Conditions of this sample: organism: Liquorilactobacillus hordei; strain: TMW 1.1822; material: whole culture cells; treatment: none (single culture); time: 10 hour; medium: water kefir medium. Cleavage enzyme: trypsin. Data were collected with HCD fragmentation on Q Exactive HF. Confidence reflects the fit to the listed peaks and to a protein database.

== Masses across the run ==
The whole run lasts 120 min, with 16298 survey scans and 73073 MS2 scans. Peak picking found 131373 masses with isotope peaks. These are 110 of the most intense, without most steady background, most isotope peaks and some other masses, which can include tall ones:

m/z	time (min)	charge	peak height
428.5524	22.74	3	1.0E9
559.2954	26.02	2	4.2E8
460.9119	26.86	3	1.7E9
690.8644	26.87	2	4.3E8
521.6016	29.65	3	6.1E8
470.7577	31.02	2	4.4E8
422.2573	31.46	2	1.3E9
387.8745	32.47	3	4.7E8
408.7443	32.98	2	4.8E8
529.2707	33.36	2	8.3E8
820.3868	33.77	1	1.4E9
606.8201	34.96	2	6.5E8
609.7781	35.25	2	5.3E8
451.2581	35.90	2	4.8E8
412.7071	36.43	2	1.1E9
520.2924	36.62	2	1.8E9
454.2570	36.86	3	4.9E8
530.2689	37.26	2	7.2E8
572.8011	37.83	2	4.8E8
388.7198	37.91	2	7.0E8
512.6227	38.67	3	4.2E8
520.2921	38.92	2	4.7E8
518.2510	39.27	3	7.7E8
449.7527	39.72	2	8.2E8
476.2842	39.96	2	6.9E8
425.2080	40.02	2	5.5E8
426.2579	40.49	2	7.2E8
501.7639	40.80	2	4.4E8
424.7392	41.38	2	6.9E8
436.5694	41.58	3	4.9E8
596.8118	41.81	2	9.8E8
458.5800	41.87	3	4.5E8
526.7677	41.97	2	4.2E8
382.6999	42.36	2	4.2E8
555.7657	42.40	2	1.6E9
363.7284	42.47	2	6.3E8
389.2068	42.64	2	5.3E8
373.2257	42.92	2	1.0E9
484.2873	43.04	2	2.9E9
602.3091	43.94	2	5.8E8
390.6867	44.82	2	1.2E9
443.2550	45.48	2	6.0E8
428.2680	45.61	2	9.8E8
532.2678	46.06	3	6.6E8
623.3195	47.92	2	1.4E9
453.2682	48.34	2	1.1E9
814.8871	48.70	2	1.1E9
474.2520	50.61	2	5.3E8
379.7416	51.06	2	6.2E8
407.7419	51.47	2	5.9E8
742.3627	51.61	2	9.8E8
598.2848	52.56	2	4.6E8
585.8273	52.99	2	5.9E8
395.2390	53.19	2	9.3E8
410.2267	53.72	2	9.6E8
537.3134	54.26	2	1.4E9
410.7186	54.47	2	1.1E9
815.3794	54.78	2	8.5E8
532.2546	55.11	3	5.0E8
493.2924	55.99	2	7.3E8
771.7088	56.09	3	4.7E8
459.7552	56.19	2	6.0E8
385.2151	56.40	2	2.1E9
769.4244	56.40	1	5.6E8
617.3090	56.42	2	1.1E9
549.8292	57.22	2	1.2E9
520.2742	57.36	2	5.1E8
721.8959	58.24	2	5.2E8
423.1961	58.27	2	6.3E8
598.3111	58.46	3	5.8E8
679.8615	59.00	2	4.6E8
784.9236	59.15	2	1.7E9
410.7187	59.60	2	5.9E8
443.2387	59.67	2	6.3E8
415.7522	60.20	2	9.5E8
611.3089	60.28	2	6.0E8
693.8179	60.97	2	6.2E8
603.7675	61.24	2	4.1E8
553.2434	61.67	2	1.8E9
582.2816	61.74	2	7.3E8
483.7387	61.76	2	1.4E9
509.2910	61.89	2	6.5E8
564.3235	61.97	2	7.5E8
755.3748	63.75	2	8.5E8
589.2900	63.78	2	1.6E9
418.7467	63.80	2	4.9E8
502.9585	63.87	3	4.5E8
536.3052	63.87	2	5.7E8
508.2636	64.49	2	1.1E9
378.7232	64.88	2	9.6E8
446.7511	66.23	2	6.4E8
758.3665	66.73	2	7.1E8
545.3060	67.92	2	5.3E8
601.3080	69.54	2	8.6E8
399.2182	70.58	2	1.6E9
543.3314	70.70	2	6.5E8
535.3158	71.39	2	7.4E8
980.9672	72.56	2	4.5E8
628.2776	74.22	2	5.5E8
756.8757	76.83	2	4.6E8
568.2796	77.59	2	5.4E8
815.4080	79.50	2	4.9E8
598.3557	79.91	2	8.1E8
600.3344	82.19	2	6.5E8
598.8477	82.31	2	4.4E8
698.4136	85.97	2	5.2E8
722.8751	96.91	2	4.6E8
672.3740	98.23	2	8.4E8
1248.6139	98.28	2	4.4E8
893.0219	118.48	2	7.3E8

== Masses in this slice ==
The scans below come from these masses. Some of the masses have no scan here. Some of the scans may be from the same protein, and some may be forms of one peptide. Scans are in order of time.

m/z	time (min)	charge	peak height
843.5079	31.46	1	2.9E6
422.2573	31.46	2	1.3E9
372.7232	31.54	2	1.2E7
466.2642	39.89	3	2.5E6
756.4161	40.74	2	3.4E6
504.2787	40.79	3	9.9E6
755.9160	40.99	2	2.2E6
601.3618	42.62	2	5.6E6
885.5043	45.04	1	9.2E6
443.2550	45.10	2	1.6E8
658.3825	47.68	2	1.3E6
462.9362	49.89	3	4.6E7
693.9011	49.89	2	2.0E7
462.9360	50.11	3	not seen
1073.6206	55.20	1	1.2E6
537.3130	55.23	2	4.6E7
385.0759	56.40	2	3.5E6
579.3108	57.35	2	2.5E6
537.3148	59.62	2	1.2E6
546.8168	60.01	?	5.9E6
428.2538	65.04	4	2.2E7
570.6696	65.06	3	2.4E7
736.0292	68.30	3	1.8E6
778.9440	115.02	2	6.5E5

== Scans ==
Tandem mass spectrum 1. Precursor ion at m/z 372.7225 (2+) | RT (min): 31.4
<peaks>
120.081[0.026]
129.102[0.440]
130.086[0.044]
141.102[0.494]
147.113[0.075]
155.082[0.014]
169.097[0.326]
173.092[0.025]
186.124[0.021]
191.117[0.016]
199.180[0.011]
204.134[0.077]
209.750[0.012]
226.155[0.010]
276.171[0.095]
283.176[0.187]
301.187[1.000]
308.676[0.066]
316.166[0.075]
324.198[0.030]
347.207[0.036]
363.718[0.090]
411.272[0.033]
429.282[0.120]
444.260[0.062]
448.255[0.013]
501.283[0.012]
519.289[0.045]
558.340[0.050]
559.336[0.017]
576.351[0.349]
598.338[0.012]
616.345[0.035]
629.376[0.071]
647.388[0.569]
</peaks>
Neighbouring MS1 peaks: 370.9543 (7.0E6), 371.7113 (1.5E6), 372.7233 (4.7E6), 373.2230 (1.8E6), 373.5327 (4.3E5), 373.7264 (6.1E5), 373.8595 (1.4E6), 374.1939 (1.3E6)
Suggested sequence: PAFKPGK
Probability: 99%
Protein: DNA-binding protein HU (BSQ49_06365, A0A3Q8CC97, Liquorilactobacillus hordei)
Assignments: 120.081 -> F immonium, 129.102 -> y1-H2O, 130.086 -> y1-NH3, 141.102 -> a2, 147.113 -> y1, 155.082 -> PG internal, 169.097 -> b2, 186.124 -> y2-H2O, 204.134 -> y2, 226.155 -> KP internal, 276.171 -> FK internal, 283.176 -> y3-H2O, 301.187 -> y3, 316.166 -> b3, 324.198 -> y6++, 347.207 -> AFK internal, 363.718 -> parent-H2O++, 411.272 -> y4-H2O, 429.282 -> y4, 444.260 -> b4, 576.351 -> y5, 598.338 -> b6, 647.388 -> y6

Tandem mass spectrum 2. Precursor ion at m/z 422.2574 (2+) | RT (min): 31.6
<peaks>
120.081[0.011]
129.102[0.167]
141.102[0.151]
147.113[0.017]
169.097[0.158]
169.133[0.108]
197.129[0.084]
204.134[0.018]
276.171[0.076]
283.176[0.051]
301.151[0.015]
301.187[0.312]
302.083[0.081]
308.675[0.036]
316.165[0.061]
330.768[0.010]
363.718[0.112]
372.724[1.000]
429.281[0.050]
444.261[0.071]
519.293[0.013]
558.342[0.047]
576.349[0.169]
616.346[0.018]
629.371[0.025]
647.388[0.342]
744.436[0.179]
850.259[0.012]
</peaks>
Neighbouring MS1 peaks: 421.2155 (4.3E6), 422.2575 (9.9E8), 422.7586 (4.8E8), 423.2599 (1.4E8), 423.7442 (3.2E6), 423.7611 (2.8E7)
Compared with scan 1, this peptide measures about 99.07 Da heavier. Shared peaks include scan 1's y1, y2, y3, y4, y5 and y6.
Suggested sequence: VPAFKPGK
Probability: 99%
Protein: DNA-binding protein HU (BSQ49_06365, A0A3Q8CC97, Liquorilactobacillus hordei)
Assignments: 120.081 -> F immonium, 129.102 -> y1-H2O, 141.102 -> PA-CO internal, 147.113 -> y1, 169.097 -> PA internal, 169.133 -> a2, 197.129 -> b2, 204.134 -> y2, 276.171 -> FK internal, 283.176 -> y3-H2O, 301.187 -> y3, 316.165 -> PAF internal, 372.724 -> y7++, 429.281 -> y4, 444.261 -> PAFK internal, 576.349 -> y5, 647.388 -> y6, 744.436 -> y7

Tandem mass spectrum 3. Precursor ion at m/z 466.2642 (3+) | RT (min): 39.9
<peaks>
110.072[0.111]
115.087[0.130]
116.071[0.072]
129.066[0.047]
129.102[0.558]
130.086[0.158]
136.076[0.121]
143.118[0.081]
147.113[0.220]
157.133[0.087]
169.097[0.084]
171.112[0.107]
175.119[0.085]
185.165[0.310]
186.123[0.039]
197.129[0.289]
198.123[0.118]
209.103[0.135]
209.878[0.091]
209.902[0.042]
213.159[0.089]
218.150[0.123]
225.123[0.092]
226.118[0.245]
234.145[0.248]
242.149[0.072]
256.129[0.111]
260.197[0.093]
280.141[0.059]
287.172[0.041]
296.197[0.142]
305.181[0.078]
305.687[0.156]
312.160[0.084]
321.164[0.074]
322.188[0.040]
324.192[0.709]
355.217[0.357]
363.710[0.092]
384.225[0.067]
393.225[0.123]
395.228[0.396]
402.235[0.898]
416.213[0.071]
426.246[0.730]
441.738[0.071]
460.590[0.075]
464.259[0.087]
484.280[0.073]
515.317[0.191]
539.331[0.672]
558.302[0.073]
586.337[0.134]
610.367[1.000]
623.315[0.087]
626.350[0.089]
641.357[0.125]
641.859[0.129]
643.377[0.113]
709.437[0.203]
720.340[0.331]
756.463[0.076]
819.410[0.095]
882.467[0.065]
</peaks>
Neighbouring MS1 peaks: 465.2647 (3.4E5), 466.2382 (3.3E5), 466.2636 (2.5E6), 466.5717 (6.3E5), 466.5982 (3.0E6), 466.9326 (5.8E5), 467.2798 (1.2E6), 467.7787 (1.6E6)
Suggested sequence: PQTGKEIQIPASK
Probability: 99%
Protein: DNA-binding protein HU (BSQ49_06365, A0A3Q8CC97, Liquorilactobacillus hordei)
Assignments: 129.102 -> y1-H2O, 130.086 -> y1-NH3, 147.113 -> y1, 198.123 -> a2, 226.118 -> b2, 234.145 -> y2, 256.129 -> PAS internal, 287.172 -> y3-H2O, 305.181 -> y3, 312.160 -> b6-H2O++, 321.164 -> b6++, 322.188 -> y6++, 384.225 -> y4-H2O, 402.235 -> y4, 416.213 -> TGKE internal, 441.738 -> b8++, 460.590 -> parent-NH3+++, 484.280 -> EIQI internal, 515.317 -> y5, 586.337 -> y11++, 623.315 -> b6-H2O, 626.350 -> y6-NH3, 641.357 -> y12-H2O++, 641.859 -> y12-NH3++, 643.377 -> y6, 756.463 -> y7, 882.467 -> b8

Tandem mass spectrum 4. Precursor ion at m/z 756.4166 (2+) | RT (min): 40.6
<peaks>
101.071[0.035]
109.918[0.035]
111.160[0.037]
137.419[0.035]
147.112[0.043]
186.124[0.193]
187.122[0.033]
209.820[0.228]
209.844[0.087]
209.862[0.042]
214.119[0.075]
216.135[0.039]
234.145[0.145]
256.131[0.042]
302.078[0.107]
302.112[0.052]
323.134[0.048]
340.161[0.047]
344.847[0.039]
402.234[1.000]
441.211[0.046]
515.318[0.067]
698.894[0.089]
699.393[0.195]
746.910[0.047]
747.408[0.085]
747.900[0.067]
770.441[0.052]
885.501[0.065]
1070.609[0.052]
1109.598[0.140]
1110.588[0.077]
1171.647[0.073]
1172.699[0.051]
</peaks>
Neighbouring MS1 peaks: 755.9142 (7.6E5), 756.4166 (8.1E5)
Suggested sequence: NPQTGKEIQIPASK at M+1
Probability: 99%
Protein: DNA-binding protein HU (BSQ49_06365, A0A3Q8CC97, Liquorilactobacillus hordei)
Assignments: 101.071 -> Q immonium, 147.112 -> y1, 186.124 -> GK internal, 216.135 -> y2-H2O, 234.145 -> y2, 256.131 -> PAS internal, 323.134 -> b3-NH3, 340.161 -> b3, 402.234 -> y4, 441.211 -> b4, 515.318 -> y5, 698.894 -> y13++, 699.393 -> y13++ isotope, 746.910 -> parent-H2O++, 747.408 -> parent-NH3++, 885.501 -> y8, 1070.609 -> y10, 1109.598 -> b10

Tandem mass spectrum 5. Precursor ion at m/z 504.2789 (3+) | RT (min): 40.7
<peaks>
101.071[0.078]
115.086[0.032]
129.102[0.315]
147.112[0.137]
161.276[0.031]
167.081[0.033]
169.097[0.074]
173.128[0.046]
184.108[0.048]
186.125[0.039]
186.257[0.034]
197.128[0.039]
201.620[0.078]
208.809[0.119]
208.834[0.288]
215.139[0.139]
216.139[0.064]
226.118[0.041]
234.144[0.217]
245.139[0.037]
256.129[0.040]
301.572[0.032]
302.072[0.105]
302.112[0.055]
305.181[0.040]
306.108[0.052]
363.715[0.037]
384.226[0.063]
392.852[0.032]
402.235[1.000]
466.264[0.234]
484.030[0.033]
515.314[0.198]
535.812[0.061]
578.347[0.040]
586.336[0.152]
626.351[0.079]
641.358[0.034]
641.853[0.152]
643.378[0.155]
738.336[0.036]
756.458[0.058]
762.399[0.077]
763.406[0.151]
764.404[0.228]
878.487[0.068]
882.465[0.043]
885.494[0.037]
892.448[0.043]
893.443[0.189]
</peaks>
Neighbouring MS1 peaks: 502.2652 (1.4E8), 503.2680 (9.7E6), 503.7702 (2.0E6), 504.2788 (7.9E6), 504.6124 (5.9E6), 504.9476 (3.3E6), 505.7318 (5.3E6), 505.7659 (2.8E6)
Against scan 3, the neutral mass is about 114.04 Da heavier. The peaks in common include that scan's y1, y2, y3, y4, y5, y6, y7 and y11++.
Suggested sequence: NPQTGKEIQIPASK
Probability: 99%
Protein: DNA-binding protein HU (BSQ49_06365, A0A3Q8CC97, Liquorilactobacillus hordei)
Assignments: 101.071 -> Q immonium, 129.102 -> y1-H2O, 147.112 -> y1, 169.097 -> PA internal, 184.108 -> a2, 186.125 -> GK internal, 201.620 -> y4++, 226.118 -> PQ internal, 234.144 -> y2, 256.129 -> PAS internal, 305.181 -> y3, 384.226 -> y4-H2O, 402.235 -> y4, 466.264 -> y13+++, 515.314 -> y5, 535.812 -> y10++, 586.336 -> y11++, 626.351 -> y6-NH3, 641.358 -> y12-H2O++, 641.853 -> y12-NH3++, 643.378 -> y6, 738.336 -> b7-NH3, 756.458 -> y7, 885.494 -> y8

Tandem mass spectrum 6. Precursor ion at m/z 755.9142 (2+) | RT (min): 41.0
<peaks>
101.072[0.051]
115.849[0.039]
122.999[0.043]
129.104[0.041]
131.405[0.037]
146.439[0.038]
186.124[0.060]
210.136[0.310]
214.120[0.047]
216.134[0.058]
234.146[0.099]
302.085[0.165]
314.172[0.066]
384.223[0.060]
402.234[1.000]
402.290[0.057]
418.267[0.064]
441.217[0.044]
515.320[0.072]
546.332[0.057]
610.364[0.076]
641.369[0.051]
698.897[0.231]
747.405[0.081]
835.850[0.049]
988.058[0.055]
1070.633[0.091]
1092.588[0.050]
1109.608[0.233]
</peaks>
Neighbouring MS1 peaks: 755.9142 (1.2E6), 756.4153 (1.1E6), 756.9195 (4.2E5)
Same neutral mass as scan 5, in a different charge state and at about the same time. The peaks in common include scan 5's y2, y4 and y5.
Suggested sequence: NPQTGKEIQIPASK
Probability: 90%
Protein: DNA-binding protein HU (BSQ49_06365, A0A3Q8CC97, Liquorilactobacillus hordei)
Assignments: 101.072 -> Q immonium, 129.104 -> y1-H2O, 186.124 -> GK internal, 216.134 -> y2-H2O, 234.146 -> y2, 384.223 -> y4-H2O, 402.234 -> y4, 441.217 -> b4, 515.320 -> y5, 641.369 -> y12-H2O++, 698.897 -> y13++, 747.405 -> parent-NH3++, 1070.633 -> y10, 1092.588 -> b10-NH3, 1109.608 -> b10

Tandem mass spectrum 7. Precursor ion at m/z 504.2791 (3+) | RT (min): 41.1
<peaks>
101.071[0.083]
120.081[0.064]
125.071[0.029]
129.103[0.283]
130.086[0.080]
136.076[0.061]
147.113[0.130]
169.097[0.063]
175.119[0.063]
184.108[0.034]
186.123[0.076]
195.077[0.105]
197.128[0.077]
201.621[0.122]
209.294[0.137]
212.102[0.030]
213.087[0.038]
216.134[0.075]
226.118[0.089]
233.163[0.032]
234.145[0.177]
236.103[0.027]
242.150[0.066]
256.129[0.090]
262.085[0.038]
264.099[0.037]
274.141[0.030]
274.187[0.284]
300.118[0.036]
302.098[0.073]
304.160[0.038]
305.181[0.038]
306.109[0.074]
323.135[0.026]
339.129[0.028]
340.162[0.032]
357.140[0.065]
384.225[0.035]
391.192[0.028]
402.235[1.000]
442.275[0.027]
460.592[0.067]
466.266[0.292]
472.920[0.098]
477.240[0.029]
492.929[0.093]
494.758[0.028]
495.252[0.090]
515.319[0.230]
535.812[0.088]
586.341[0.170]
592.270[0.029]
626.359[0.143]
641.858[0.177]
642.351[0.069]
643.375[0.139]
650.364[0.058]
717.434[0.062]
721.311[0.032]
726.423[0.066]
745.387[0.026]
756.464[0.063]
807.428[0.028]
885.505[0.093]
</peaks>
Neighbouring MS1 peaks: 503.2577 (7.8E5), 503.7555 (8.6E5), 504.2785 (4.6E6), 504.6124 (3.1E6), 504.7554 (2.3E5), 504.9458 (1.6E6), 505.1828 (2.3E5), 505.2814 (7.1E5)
The same precursor as scan 5 and at about the same time. Shared peaks include that scan's y4++, y5, y6, y7, y8, y10++, y11++ and y13+++.
Suggested sequence: NPQTGKEIQIPASK
Probability: 99%
Protein: DNA-binding protein HU (BSQ49_06365, A0A3Q8CC97, Liquorilactobacillus hordei)
Assignments: 101.071 -> Q immonium, 129.103 -> y1-H2O, 130.086 -> y1-NH3, 147.113 -> y1, 169.097 -> PA internal, 184.108 -> a2, 186.123 -> GK internal, 195.077 -> b2-NH3, 201.621 -> y4++, 212.102 -> b2, 216.134 -> y2-H2O, 226.118 -> PQ internal, 234.145 -> y2, 242.150 -> IQ internal, 256.129 -> PAS internal, 305.181 -> y3, 323.135 -> b3-NH3, 340.162 -> b3, 384.225 -> y4-H2O, 402.235 -> y4, 466.266 -> y13+++, 515.319 -> y5, 535.812 -> y10++, 586.341 -> y11++, 626.359 -> y6-NH3, 641.858 -> y12-NH3++, 643.375 -> y6, 650.364 -> y12++, 756.464 -> y7, 885.505 -> y8

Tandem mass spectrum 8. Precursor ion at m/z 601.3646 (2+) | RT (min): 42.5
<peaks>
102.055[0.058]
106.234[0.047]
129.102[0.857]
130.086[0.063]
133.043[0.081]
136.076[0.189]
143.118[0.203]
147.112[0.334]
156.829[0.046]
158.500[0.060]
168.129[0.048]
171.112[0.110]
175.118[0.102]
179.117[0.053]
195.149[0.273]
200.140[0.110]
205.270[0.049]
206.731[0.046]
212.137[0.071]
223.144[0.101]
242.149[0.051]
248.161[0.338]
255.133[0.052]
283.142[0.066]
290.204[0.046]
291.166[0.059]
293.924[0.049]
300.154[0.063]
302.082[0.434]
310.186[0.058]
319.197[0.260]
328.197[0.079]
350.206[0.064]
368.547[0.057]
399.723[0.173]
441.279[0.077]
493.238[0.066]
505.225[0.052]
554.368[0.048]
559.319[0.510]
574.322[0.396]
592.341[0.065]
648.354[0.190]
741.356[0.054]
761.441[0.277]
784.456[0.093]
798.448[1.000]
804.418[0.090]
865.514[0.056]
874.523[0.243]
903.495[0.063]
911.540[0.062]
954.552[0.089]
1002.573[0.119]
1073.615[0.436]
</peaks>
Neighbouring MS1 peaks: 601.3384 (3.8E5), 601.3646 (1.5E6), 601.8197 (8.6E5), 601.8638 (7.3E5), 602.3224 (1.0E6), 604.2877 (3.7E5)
Suggested sequence: KAQLIETVATK
Probability: 99%
Protein: DNA-binding protein HU (BSQ49_06365, A0A3Q8CC97, Liquorilactobacillus hordei)
Assignments: 102.055 -> E immonium, 129.102 -> y1-H2O, 130.086 -> y1-NH3, 147.112 -> y1, 200.140 -> b2, 248.161 -> y2, 310.186 -> b3-H2O, 319.197 -> y3, 328.197 -> b3, 441.279 -> b4, 554.368 -> b5, 648.354 -> y6, 761.441 -> y7, 784.456 -> b7, 865.514 -> b8-H2O, 874.523 -> y8, 954.552 -> b9, 1002.573 -> y9, 1073.615 -> y10

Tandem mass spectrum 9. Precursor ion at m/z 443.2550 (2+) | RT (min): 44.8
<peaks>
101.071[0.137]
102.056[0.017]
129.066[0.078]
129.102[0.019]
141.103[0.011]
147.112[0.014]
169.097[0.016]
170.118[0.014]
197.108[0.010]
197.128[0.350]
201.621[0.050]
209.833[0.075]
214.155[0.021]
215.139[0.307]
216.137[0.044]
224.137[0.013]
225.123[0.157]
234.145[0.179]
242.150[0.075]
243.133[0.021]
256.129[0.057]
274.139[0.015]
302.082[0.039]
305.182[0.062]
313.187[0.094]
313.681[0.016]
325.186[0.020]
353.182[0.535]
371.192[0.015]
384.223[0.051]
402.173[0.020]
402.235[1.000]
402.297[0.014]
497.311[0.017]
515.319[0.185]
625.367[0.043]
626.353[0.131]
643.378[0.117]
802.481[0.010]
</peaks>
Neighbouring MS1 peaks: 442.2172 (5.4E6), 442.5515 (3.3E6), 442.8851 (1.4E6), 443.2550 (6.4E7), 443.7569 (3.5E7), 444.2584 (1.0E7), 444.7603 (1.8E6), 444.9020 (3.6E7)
Against scan 3, the neutral mass is about 511.28 Da lighter. The peaks in common include scan 3's y1, y2, y3, y4, y5 and y6. Shifted by that mass: scan 3's b8 to 371.192 (b3 here).
Suggested sequence: EIQIPASK
Probability: 99%
Protein: DNA-binding protein HU (BSQ49_06365, A0A3Q8CC97, Liquorilactobacillus hordei)
Assignments: 101.071 -> Q immonium, 102.056 -> a1, 129.102 -> y1-H2O, 141.103 -> PA-CO internal, 147.112 -> y1, 169.097 -> PA internal, 201.621 -> y4++, 214.155 -> IQ-CO internal, 215.139 -> a2, 225.123 -> b2-H2O, 234.145 -> y2, 242.150 -> IQ internal, 243.133 -> b2, 256.129 -> PAS internal, 305.182 -> y3, 313.187 -> y6-H2O++, 313.681 -> y6-NH3++, 353.182 -> b3-H2O, 371.192 -> b3, 384.223 -> y4-H2O, 402.235 -> y4, 497.311 -> y5-H2O, 515.319 -> y5, 625.367 -> y6-H2O, 626.353 -> y6-NH3, 643.378 -> y6

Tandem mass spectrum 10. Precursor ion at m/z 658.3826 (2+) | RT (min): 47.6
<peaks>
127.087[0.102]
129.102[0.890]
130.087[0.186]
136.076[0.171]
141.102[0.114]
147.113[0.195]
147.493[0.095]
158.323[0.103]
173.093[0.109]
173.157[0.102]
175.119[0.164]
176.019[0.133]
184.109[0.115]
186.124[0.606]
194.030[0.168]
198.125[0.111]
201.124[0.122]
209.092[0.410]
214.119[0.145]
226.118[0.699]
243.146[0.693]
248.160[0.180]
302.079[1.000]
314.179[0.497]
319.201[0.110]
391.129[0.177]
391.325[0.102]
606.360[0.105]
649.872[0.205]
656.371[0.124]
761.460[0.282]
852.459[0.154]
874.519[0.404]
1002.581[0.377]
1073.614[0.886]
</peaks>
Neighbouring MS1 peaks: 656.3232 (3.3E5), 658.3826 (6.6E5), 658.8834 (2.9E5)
Relative to scan 8, the neutral mass is about 114.04 Da heavier. The peaks in common include scan 8's y1, y2, y3, y8, y9 and y10. Moved by the same mass: scan 8's b2 to 314.179 (b3 here).
Suggested sequence: NKAQLIETVATK
Probability: 99%
Protein: DNA-binding protein HU (BSQ49_06365, A0A3Q8CC97, Liquorilactobacillus hordei)
Assignments: 129.102 -> y1-H2O, 130.087 -> y1-NH3, 147.113 -> y1, 173.093 -> AT internal, 201.124 -> TV internal, 226.118 -> b2-NH3, 243.146 -> b2, 248.160 -> y2, 314.179 -> b3, 319.201 -> y3, 649.872 -> parent-NH3++, 874.519 -> y8, 1002.581 -> y9, 1073.614 -> y10

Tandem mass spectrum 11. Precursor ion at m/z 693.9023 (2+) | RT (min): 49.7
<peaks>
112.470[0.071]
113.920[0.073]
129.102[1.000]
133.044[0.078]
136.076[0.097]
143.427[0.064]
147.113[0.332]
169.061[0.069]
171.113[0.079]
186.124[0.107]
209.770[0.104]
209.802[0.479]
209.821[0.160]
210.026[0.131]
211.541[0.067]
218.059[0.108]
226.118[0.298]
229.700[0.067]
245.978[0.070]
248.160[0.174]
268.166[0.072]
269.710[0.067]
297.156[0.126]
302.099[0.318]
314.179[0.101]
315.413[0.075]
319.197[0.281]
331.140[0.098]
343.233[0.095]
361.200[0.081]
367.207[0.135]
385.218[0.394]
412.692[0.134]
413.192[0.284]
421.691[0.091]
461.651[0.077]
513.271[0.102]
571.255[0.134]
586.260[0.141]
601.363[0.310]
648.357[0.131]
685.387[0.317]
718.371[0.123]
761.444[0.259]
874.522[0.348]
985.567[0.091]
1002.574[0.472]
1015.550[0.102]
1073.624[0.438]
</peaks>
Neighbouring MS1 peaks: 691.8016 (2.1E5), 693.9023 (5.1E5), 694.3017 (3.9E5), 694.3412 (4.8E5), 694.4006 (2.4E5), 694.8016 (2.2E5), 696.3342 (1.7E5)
Compared with scan 10, the neutral mass is about 71.04 Da heavier. Shared peaks include scan 10's y1, y2, y3, y8, y9 and y10. Shifted by that mass: that scan's b2 to 314.179 (b3 here), b3 to 385.218 (b4 here).
Suggested sequence: ANKAQLIETVATK
Probability: 99%
Protein: DNA-binding protein HU (BSQ49_06365, A0A3Q8CC97, Liquorilactobacillus hordei)
Assignments: 129.102 -> y1-H2O, 147.113 -> y1, 169.061 -> b2-NH3, 171.113 -> VA internal, 248.160 -> y2, 297.156 -> b3-NH3, 314.179 -> b3, 319.197 -> y3, 367.207 -> b4-H2O, 385.218 -> b4, 513.271 -> b5, 601.363 -> y11++, 648.357 -> y6, 685.387 -> parent-NH3++, 761.444 -> y7, 874.522 -> y8, 985.567 -> y9-NH3, 1002.574 -> y9, 1073.624 -> y10

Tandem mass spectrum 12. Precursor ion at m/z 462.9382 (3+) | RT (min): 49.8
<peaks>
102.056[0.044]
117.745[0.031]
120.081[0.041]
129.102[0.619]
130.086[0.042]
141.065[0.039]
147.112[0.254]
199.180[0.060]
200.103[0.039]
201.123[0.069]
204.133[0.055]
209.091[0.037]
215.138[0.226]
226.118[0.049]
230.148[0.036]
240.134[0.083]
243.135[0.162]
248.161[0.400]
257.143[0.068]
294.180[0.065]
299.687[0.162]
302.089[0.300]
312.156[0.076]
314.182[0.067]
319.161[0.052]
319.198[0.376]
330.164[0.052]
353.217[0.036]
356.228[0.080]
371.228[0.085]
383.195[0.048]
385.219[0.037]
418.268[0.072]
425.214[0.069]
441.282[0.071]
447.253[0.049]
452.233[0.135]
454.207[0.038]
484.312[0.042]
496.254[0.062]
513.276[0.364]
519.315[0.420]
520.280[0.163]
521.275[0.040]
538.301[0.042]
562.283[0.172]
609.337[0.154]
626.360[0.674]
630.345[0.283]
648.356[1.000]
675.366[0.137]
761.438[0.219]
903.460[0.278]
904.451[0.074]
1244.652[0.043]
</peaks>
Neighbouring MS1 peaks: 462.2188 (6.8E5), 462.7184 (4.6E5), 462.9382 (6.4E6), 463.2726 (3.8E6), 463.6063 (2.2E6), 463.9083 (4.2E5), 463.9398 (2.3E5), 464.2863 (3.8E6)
Same neutral mass as scan 11, at another charge and at about the same time. Shared peaks include scan 11's b3, b4, b5, y1, y2, y3, y6 and y7.
Suggested sequence: ANKAQLIETVATK
Probability: 99%
Protein: DNA-binding protein HU (BSQ49_06365, A0A3Q8CC97, Liquorilactobacillus hordei)
Assignments: 102.056 -> E immonium, 129.102 -> y1-H2O, 130.086 -> y1-NH3, 147.112 -> y1, 200.103 -> AQ internal, 201.123 -> y4-NH3++, 230.148 -> y2-H2O, 248.161 -> y2, 257.143 -> b5++, 312.156 -> ETV-H2O internal, 314.182 -> b3, 319.198 -> y3, 330.164 -> ETV internal, 385.219 -> b4, 418.268 -> y4, 441.282 -> KAQL internal, 496.254 -> b5-NH3, 513.276 -> b5, 519.315 -> y5, 609.337 -> b6-NH3, 626.360 -> b6, 630.345 -> y6-H2O, 648.356 -> y6, 761.438 -> y7
Looks chimeric with: IEKLPMIDKDGK (3+, m/z 462.93): 204.133 -> y2, 243.135 -> b2, 319.161 -> y3, 371.228 -> b3, 447.253 -> y4, 484.312 -> b4, 562.283 -> y5, 675.366 -> y6, 903.460 -> y8

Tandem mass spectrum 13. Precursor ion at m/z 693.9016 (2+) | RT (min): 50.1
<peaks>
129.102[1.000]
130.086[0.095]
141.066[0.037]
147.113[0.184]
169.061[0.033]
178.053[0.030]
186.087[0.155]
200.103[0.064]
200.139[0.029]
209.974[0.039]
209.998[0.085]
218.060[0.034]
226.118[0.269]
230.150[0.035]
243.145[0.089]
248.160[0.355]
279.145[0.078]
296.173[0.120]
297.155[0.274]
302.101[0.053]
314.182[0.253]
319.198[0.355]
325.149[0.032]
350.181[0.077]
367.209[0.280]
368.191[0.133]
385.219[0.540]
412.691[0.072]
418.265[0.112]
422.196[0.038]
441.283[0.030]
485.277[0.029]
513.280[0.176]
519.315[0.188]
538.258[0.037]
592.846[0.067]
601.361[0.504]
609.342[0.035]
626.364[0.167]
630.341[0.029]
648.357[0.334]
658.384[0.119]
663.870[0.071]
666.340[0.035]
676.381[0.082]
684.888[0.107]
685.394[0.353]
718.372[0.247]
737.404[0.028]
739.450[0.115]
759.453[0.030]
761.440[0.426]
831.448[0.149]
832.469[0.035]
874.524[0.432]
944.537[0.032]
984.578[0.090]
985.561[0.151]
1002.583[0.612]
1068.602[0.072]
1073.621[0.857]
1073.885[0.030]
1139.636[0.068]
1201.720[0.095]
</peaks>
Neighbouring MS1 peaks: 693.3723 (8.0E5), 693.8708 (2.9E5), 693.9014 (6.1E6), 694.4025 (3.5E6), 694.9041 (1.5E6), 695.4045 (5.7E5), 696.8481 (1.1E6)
The same precursor as scan 11 and at about the same time. Recurring here: that scan's y2, y3, y6, y7, y8, y9, y10 and y11++.
Suggested sequence: ANKAQLIETVATK
Probability: 99%
Protein: DNA-binding protein HU (BSQ49_06365, A0A3Q8CC97, Liquorilactobacillus hordei)
Assignments: 129.102 -> y1-H2O, 130.086 -> y1-NH3, 147.113 -> y1, 169.061 -> b2-NH3, 186.087 -> b2, 200.103 -> AQ internal, 200.139 -> KA internal, 230.150 -> y2-H2O, 243.145 -> NK internal, 248.160 -> y2, 296.173 -> b3-H2O, 297.155 -> b3-NH3, 314.182 -> b3, 319.198 -> y3, 367.209 -> b4-H2O, 368.191 -> b4-NH3, 385.219 -> b4, 418.265 -> y4, 441.283 -> KAQL internal, 485.277 -> b9++, 513.280 -> b5, 519.315 -> y5, 592.846 -> y11-NH3++, 601.361 -> y11++, 609.342 -> b6-NH3, 626.364 -> b6, 630.341 -> y6-H2O, 648.357 -> y6, 658.384 -> y12++, 685.394 -> parent-NH3++, 739.450 -> b7, 761.440 -> y7, 874.524 -> y8, 984.578 -> y9-H2O, 985.561 -> y9-NH3, 1002.583 -> y9, 1068.602 -> b10, 1073.621 -> y10, 1139.636 -> b11, 1201.720 -> y11

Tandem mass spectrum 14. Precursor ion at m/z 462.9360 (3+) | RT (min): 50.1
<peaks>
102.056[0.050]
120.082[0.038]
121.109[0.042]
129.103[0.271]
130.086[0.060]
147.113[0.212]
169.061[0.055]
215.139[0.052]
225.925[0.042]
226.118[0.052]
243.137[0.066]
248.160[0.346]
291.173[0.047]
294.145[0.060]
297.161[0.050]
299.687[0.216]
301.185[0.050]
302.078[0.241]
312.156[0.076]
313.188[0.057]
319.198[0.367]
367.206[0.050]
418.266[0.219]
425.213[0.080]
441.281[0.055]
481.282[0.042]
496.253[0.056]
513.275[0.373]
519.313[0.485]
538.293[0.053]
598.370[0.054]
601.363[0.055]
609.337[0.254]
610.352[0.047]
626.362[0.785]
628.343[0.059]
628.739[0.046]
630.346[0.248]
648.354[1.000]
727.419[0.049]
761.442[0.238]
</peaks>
The same neutral mass as scan 13, at another charge and at about the same time. The peaks in common include scan 13's y1, y2, y3, y4, y5, y6, y7 and y11++.
Suggested sequence: ANKAQLIETVATK
Probability: 99%
Protein: DNA-binding protein HU (BSQ49_06365, A0A3Q8CC97, Liquorilactobacillus hordei)
Assignments: 102.056 -> E immonium, 129.103 -> y1-H2O, 130.086 -> y1-NH3, 147.113 -> y1, 169.061 -> b2-NH3, 248.160 -> y2, 301.185 -> y3-H2O, 313.188 -> AQL internal, 319.198 -> y3, 367.206 -> b4-H2O, 418.266 -> y4, 441.281 -> KAQL internal, 496.253 -> b5-NH3, 513.275 -> b5, 519.313 -> y5, 598.370 -> a6, 601.363 -> y11++, 609.337 -> b6-NH3, 626.362 -> b6, 630.346 -> y6-H2O, 648.354 -> y6, 761.442 -> y7

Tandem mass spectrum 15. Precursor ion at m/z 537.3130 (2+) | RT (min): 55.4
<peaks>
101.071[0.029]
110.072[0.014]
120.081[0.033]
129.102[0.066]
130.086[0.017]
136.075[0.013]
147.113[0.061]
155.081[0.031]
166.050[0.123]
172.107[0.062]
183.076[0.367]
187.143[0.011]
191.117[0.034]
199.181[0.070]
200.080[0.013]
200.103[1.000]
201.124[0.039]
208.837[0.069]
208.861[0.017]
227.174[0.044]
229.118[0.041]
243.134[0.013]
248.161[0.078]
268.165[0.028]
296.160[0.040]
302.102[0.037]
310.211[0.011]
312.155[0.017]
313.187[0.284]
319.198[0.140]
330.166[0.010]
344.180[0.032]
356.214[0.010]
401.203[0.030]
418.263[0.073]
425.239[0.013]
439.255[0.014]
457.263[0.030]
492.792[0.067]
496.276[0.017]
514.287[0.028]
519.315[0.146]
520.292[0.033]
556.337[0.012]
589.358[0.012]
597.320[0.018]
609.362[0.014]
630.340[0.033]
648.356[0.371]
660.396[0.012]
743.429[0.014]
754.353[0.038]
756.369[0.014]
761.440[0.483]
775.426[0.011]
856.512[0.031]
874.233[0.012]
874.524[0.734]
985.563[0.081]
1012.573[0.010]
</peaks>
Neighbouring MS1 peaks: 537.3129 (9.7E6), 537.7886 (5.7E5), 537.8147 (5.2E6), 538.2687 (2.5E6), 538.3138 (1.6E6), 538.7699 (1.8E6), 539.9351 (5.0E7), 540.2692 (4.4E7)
Compared with scan 8, this peptide measures about 128.10 Da lighter. The peaks in common include that scan's y1, y2, y3, y6, y7 and y8.
Suggested sequence: AQLIETVATK
Probability: 99%
Protein: DNA-binding protein HU (BSQ49_06365, A0A3Q8CC97, Liquorilactobacillus hordei)
Assignments: 101.071 -> Q immonium, 129.102 -> y1-H2O, 130.086 -> y1-NH3, 147.113 -> y1, 172.107 -> a2, 183.076 -> b2-NH3, 199.181 -> LI-CO internal, 200.103 -> b2, 201.124 -> TV internal, 227.174 -> LI internal, 243.134 -> IE internal, 248.161 -> y2, 296.160 -> b3-NH3, 312.155 -> ETV-H2O internal, 313.187 -> b3, 319.198 -> y3, 330.166 -> ETV internal, 344.180 -> IET internal, 401.203 -> ETVA internal, 418.263 -> y4, 457.263 -> LIET internal, 492.792 -> y9-H2O++, 519.315 -> y5, 630.340 -> y6-H2O, 648.356 -> y6, 743.429 -> y7-H2O, 761.440 -> y7, 856.512 -> y8-H2O, 874.524 -> y8, 985.563 -> y9-NH3

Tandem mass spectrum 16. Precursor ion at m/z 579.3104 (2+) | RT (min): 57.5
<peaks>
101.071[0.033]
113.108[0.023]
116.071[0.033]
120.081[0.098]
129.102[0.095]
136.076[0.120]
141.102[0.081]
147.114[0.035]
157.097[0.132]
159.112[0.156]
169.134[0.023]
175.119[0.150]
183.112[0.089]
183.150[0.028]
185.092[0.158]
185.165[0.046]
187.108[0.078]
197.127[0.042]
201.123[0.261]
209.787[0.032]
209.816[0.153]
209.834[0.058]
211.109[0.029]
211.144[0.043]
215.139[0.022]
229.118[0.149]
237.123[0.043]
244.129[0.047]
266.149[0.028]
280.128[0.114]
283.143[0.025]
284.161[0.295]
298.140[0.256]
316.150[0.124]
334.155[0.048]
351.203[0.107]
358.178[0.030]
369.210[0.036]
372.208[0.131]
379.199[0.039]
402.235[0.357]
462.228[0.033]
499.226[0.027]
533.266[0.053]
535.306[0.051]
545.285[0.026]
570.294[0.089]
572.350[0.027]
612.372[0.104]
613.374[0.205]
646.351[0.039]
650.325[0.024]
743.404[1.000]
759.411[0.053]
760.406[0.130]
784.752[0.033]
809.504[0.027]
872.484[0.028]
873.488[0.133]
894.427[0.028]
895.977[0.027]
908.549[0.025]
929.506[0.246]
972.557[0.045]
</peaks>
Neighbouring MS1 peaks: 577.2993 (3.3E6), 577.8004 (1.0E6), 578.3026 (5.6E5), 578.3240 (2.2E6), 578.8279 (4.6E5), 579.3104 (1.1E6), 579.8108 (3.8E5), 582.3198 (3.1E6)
Suggested sequence: EVSVPLATGER
Probability: 99%
Protein: Galactonate dehydratase (BSQ49_00675, A0A3S6QM29, Liquorilactobacillus hordei)
Assignments: 175.119 -> y1, 201.123 -> a2, 211.109 -> b2-H2O, 229.118 -> b2, 266.149 -> SVP-H2O internal, 284.161 -> SVP internal, 298.140 -> b3-H2O, 316.150 -> b3, 372.208 -> y7++, 462.228 -> y4, 533.266 -> y5, 646.351 -> y6, 743.404 -> y7, 929.506 -> y9

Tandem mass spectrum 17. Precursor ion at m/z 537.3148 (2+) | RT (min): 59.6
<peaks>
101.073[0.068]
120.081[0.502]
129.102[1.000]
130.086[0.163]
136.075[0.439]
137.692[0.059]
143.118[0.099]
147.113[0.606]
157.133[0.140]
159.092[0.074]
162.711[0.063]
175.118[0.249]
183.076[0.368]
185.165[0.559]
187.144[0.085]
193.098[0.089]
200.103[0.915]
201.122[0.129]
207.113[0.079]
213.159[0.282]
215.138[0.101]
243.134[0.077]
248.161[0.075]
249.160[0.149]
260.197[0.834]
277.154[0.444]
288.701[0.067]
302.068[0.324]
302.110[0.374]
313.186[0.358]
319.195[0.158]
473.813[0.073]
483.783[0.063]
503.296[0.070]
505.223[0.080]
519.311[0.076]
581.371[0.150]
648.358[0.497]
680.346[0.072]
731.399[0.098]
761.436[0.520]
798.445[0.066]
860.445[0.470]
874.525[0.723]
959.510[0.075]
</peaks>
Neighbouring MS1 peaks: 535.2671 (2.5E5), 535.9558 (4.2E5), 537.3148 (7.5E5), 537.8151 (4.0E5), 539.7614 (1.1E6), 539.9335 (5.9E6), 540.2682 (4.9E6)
Same precursor as scan 15, but 4 min later. Shared peaks include that scan's b3, y1, y2, y3, y5, y6, y7 and y8.
Suggested sequence: AQLIETVATK
Probability: 99%
Protein: DNA-binding protein HU (BSQ49_06365, A0A3Q8CC97, Liquorilactobacillus hordei)
Assignments: 129.102 -> y1-H2O, 130.086 -> y1-NH3, 147.113 -> y1, 183.076 -> b2-NH3, 200.103 -> b2, 248.161 -> y2, 313.186 -> b3, 319.195 -> y3, 519.311 -> y5, 648.358 -> y6, 761.436 -> y7, 874.525 -> y8

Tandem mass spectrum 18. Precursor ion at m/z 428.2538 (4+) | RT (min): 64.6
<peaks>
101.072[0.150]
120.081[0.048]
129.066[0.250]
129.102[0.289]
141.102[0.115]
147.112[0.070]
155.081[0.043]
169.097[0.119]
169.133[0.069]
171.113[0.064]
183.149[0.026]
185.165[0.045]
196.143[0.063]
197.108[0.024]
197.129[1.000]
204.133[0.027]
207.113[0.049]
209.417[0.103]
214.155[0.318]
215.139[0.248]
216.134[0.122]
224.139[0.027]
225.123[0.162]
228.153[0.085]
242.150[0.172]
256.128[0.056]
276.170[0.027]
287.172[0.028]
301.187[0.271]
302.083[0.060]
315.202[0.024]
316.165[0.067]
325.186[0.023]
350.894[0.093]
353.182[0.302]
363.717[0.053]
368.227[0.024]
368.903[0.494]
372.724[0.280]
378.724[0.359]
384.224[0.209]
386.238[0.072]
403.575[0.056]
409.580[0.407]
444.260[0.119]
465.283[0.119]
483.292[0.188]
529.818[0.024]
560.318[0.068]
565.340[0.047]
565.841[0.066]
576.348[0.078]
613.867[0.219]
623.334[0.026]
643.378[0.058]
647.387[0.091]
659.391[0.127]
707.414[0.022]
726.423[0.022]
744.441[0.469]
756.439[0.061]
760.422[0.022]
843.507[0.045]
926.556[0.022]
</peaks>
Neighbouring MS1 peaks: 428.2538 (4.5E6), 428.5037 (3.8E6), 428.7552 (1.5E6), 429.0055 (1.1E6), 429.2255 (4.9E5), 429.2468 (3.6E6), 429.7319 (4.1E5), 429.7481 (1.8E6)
Compared with scan 2, this peptide measures about 866.49 Da heavier. Recurring here: that scan's y1, y2, y3, y5, y6, y7 and y7++.
Suggested sequence: EIQIPASKVPAFKPGK
Probability: 99%
Protein: DNA-binding protein HU (BSQ49_06365, A0A3Q8CC97, Liquorilactobacillus hordei)
Assignments: 101.072 -> Q immonium, 120.081 -> F immonium, 129.102 -> y1-H2O, 147.112 -> y1, 204.133 -> y2, 215.139 -> a2, 225.123 -> b2-H2O, 256.128 -> PAS internal, 287.172 -> ASK internal, 301.187 -> y3, 315.202 -> SKV internal, 316.165 -> PAF internal, 353.182 -> b3-H2O, 372.724 -> y7++, 384.224 -> PASK internal, 386.238 -> ASKV internal, 409.580 -> y12+++, 444.260 -> PAFK internal, 483.292 -> PASKV internal, 529.818 -> y10++, 565.340 -> y11++, 565.841 -> y11++ isotope, 576.348 -> y5, 613.867 -> y12++, 647.387 -> y6, 744.441 -> y7, 843.507 -> y8

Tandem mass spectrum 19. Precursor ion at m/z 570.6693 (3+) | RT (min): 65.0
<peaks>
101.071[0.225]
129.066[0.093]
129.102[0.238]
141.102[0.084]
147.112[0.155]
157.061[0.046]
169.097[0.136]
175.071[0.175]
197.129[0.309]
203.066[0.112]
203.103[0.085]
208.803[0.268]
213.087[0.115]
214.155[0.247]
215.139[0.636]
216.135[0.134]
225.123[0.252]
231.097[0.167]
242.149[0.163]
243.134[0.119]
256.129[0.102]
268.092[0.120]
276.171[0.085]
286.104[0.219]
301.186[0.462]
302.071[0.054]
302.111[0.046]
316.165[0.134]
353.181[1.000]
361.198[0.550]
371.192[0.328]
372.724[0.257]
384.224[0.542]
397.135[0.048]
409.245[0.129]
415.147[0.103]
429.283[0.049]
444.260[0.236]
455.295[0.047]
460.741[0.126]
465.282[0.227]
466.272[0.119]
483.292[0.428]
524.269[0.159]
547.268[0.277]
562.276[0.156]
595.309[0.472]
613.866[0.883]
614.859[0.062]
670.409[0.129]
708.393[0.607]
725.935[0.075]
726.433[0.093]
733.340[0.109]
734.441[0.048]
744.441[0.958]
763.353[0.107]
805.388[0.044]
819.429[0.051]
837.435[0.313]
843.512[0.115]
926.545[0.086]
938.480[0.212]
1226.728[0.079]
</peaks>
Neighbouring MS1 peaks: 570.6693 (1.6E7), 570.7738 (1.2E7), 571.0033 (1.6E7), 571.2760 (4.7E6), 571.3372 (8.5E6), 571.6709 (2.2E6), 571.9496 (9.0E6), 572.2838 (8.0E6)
Same neutral mass as scan 18, in a different charge state and at about the same time. The peaks in common include that scan's y1, y3, y7, y7++, y8 and y12++.
Suggested sequence: EIQIPASKVPAFKPGK
Probability: 99%
Protein: DNA-binding protein HU (BSQ49_06365, A0A3Q8CC97, Liquorilactobacillus hordei)
Assignments: 101.071 -> Q immonium, 129.102 -> y1-H2O, 147.112 -> y1, 215.139 -> a2, 225.123 -> b2-H2O, 243.134 -> b2, 256.129 -> PAS internal, 301.186 -> y3, 316.165 -> PAF internal, 353.181 -> b3-H2O, 371.192 -> b3, 372.724 -> y7++, 384.224 -> PASK internal, 429.283 -> y4, 444.260 -> PAFK internal, 483.292 -> PASKV internal, 613.866 -> y12++, 670.409 -> y13++, 734.441 -> y14++, 744.441 -> y7, 843.512 -> y8, 1226.728 -> y12
Looks chimeric with: DSTELADYVK (2+, m/z 570.77): 203.066 -> b2, 409.245 -> y3, 524.269 -> y4, 595.309 -> y5, 708.393 -> y6, 837.435 -> y7, 938.480 -> y8

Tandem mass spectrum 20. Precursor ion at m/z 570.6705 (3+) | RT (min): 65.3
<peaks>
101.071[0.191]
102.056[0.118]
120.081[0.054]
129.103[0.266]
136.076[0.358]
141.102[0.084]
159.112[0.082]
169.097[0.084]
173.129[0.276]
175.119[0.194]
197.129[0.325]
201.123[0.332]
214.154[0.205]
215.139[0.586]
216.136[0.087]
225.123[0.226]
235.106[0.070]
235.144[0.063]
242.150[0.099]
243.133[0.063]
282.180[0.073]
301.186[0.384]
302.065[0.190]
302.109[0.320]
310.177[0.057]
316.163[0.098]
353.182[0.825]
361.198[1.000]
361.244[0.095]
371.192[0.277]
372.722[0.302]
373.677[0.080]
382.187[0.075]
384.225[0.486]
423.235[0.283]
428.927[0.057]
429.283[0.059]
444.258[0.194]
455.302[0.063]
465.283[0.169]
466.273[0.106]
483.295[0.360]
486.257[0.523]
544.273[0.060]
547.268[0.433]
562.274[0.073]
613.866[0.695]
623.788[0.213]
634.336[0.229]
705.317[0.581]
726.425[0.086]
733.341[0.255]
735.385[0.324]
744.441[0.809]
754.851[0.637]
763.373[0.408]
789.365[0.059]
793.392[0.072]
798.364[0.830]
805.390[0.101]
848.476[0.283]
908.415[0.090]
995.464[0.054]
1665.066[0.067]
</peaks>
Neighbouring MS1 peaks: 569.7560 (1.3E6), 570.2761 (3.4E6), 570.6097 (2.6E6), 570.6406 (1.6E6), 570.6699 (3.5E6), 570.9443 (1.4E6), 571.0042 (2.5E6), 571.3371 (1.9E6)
The same neutral mass as scan 18, at another charge. Shared peaks include scan 18's y3, y7, y7++ and y12++.
Suggested sequence: EIQIPASKVPAFKPGK
Probability: 90%
Protein: DNA-binding protein HU (BSQ49_06365, A0A3Q8CC97, Liquorilactobacillus hordei)
Assignments: 101.071 -> Q immonium, 102.056 -> a1, 120.081 -> F immonium, 129.103 -> y1-H2O, 215.139 -> a2, 225.123 -> b2-H2O, 243.133 -> b2, 282.180 -> IPA internal, 301.186 -> y3, 316.163 -> PAF internal, 353.182 -> b3-H2O, 371.192 -> b3, 372.722 -> y7++, 384.225 -> PASK internal, 429.283 -> y4, 444.258 -> PAFK internal, 613.866 -> y12++, 744.441 -> y7
Looks chimeric with: HIATPNEVLTSGETIK (3+, m/z 570.64): 361.244 -> y3, 423.235 -> b4, 634.336 -> y6, 735.385 -> y7, 763.373 -> b7, 848.476 -> y8

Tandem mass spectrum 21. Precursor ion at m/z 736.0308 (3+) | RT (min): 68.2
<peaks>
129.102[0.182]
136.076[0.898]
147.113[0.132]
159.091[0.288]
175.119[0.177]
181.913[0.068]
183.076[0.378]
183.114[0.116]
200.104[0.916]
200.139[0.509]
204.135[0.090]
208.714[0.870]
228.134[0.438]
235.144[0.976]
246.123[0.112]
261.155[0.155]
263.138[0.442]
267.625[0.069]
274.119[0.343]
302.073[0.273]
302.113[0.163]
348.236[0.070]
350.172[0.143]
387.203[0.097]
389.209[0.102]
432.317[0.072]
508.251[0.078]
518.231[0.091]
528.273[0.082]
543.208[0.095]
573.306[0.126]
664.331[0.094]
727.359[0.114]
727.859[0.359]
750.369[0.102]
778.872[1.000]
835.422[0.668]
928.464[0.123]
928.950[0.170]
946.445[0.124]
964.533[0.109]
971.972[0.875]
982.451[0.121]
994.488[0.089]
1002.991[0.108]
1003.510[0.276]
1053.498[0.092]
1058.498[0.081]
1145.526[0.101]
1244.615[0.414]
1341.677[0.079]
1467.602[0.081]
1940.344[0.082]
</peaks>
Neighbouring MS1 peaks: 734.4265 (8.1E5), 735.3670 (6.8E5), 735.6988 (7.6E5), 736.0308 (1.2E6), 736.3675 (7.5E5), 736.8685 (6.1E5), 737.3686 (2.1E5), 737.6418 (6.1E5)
Suggested sequence: VYSWIGGDRPSDVAEQAQAR at M+1
Probability: 99%
Protein: Galactonate dehydratase (BSQ49_00675, A0A3S6QM29, Liquorilactobacillus hordei)
Assignments: 136.076 -> Y immonium, 159.091 -> W immonium, 175.119 -> y1, 200.104 -> QA internal, 228.134 -> IGG internal, 235.144 -> a2, 246.123 -> SW-CO internal, 263.138 -> b2, 274.119 -> SW internal, 350.172 -> b3, 387.203 -> y7++, 518.231 -> b4-H2O, 573.306 -> y5, 664.331 -> y12++, 750.369 -> y14++, 778.872 -> y15++, 835.422 -> y16++, 928.464 -> y17++, 971.972 -> y18++, 1053.498 -> y19++

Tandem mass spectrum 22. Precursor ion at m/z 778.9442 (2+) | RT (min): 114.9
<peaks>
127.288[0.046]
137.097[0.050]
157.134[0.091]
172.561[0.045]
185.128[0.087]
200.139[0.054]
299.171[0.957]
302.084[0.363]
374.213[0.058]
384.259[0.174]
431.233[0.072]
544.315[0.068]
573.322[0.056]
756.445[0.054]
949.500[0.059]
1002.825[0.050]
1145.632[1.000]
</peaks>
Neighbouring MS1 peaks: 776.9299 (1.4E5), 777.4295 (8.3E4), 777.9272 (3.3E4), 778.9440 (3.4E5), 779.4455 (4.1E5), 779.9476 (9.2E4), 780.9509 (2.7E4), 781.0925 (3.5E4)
Suggested sequence: ALNLPVYELLGGAAR
Probability: 99%
Protein: Galactonate dehydratase (BSQ49_00675, A0A3S6QM29, Liquorilactobacillus hordei)
Assignments: 157.134 -> a2, 185.128 -> b2, 299.171 -> b3, 374.213 -> y4, 431.233 -> y5, 544.315 -> y6, 573.322 -> y11++, 949.500 -> y9, 1145.632 -> y11

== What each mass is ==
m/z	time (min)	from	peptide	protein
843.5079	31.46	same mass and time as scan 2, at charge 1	VPAFKPGK	DNA-binding protein HU (A0A3Q8CC97)
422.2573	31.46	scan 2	VPAFKPGK	DNA-binding protein HU (A0A3Q8CC97)
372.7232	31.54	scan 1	PAFKPGK	DNA-binding protein HU (A0A3Q8CC97)
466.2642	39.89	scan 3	PQTGKEIQIPASK	DNA-binding protein HU (A0A3Q8CC97)
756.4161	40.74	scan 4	NPQTGKEIQIPASK at M+1	DNA-binding protein HU (A0A3Q8CC97)
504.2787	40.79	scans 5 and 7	NPQTGKEIQIPASK	DNA-binding protein HU (A0A3Q8CC97)
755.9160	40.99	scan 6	NPQTGKEIQIPASK	DNA-binding protein HU (A0A3Q8CC97)
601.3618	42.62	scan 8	KAQLIETVATK	DNA-binding protein HU (A0A3Q8CC97)
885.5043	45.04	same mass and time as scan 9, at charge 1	EIQIPASK	DNA-binding protein HU (A0A3Q8CC97)
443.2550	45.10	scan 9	EIQIPASK	DNA-binding protein HU (A0A3Q8CC97)
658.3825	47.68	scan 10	NKAQLIETVATK	DNA-binding protein HU (A0A3Q8CC97)
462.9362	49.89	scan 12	ANKAQLIETVATK	DNA-binding protein HU (A0A3Q8CC97)
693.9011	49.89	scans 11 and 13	ANKAQLIETVATK	DNA-binding protein HU (A0A3Q8CC97)
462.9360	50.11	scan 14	ANKAQLIETVATK	DNA-binding protein HU (A0A3Q8CC97)
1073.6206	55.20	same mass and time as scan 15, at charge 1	AQLIETVATK	DNA-binding protein HU (A0A3Q8CC97)
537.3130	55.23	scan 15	AQLIETVATK	DNA-binding protein HU (A0A3Q8CC97)
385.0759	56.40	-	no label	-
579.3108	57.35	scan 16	EVSVPLATGER	Galactonate dehydratase (A0A3S6QM29)
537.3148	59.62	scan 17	AQLIETVATK	DNA-binding protein HU (A0A3Q8CC97)
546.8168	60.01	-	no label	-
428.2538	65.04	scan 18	EIQIPASKVPAFKPGK	DNA-binding protein HU (A0A3Q8CC97)
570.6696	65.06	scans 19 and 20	EIQIPASKVPAFKPGK	DNA-binding protein HU (A0A3Q8CC97)
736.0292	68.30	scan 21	VYSWIGGDRPSDVAEQAQAR at M+1	Galactonate dehydratase (A0A3S6QM29)
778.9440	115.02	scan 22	ALNLPVYELLGGAAR	Galactonate dehydratase (A0A3S6QM29)

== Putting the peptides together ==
- Scans 1, 2, 3, 4, 5, 6, 7, 8, 9, 10, 11, 12, 13, 14, 15, 17, 18, 19 and 20: 10 peptides of DNA-binding protein HU (BSQ49_06365, A0A3Q8CC97, Liquorilactobacillus hordei). These scans cover residues 2-14 and 63-84 of its 91 residues.
- Scans 16, 21 and 22: 3 peptides of Galactonate dehydratase (BSQ49_00675, A0A3S6QM29, Liquorilactobacillus hordei). These scans cover residues 96-110, 115-134 and 225-235 of its 381 residues.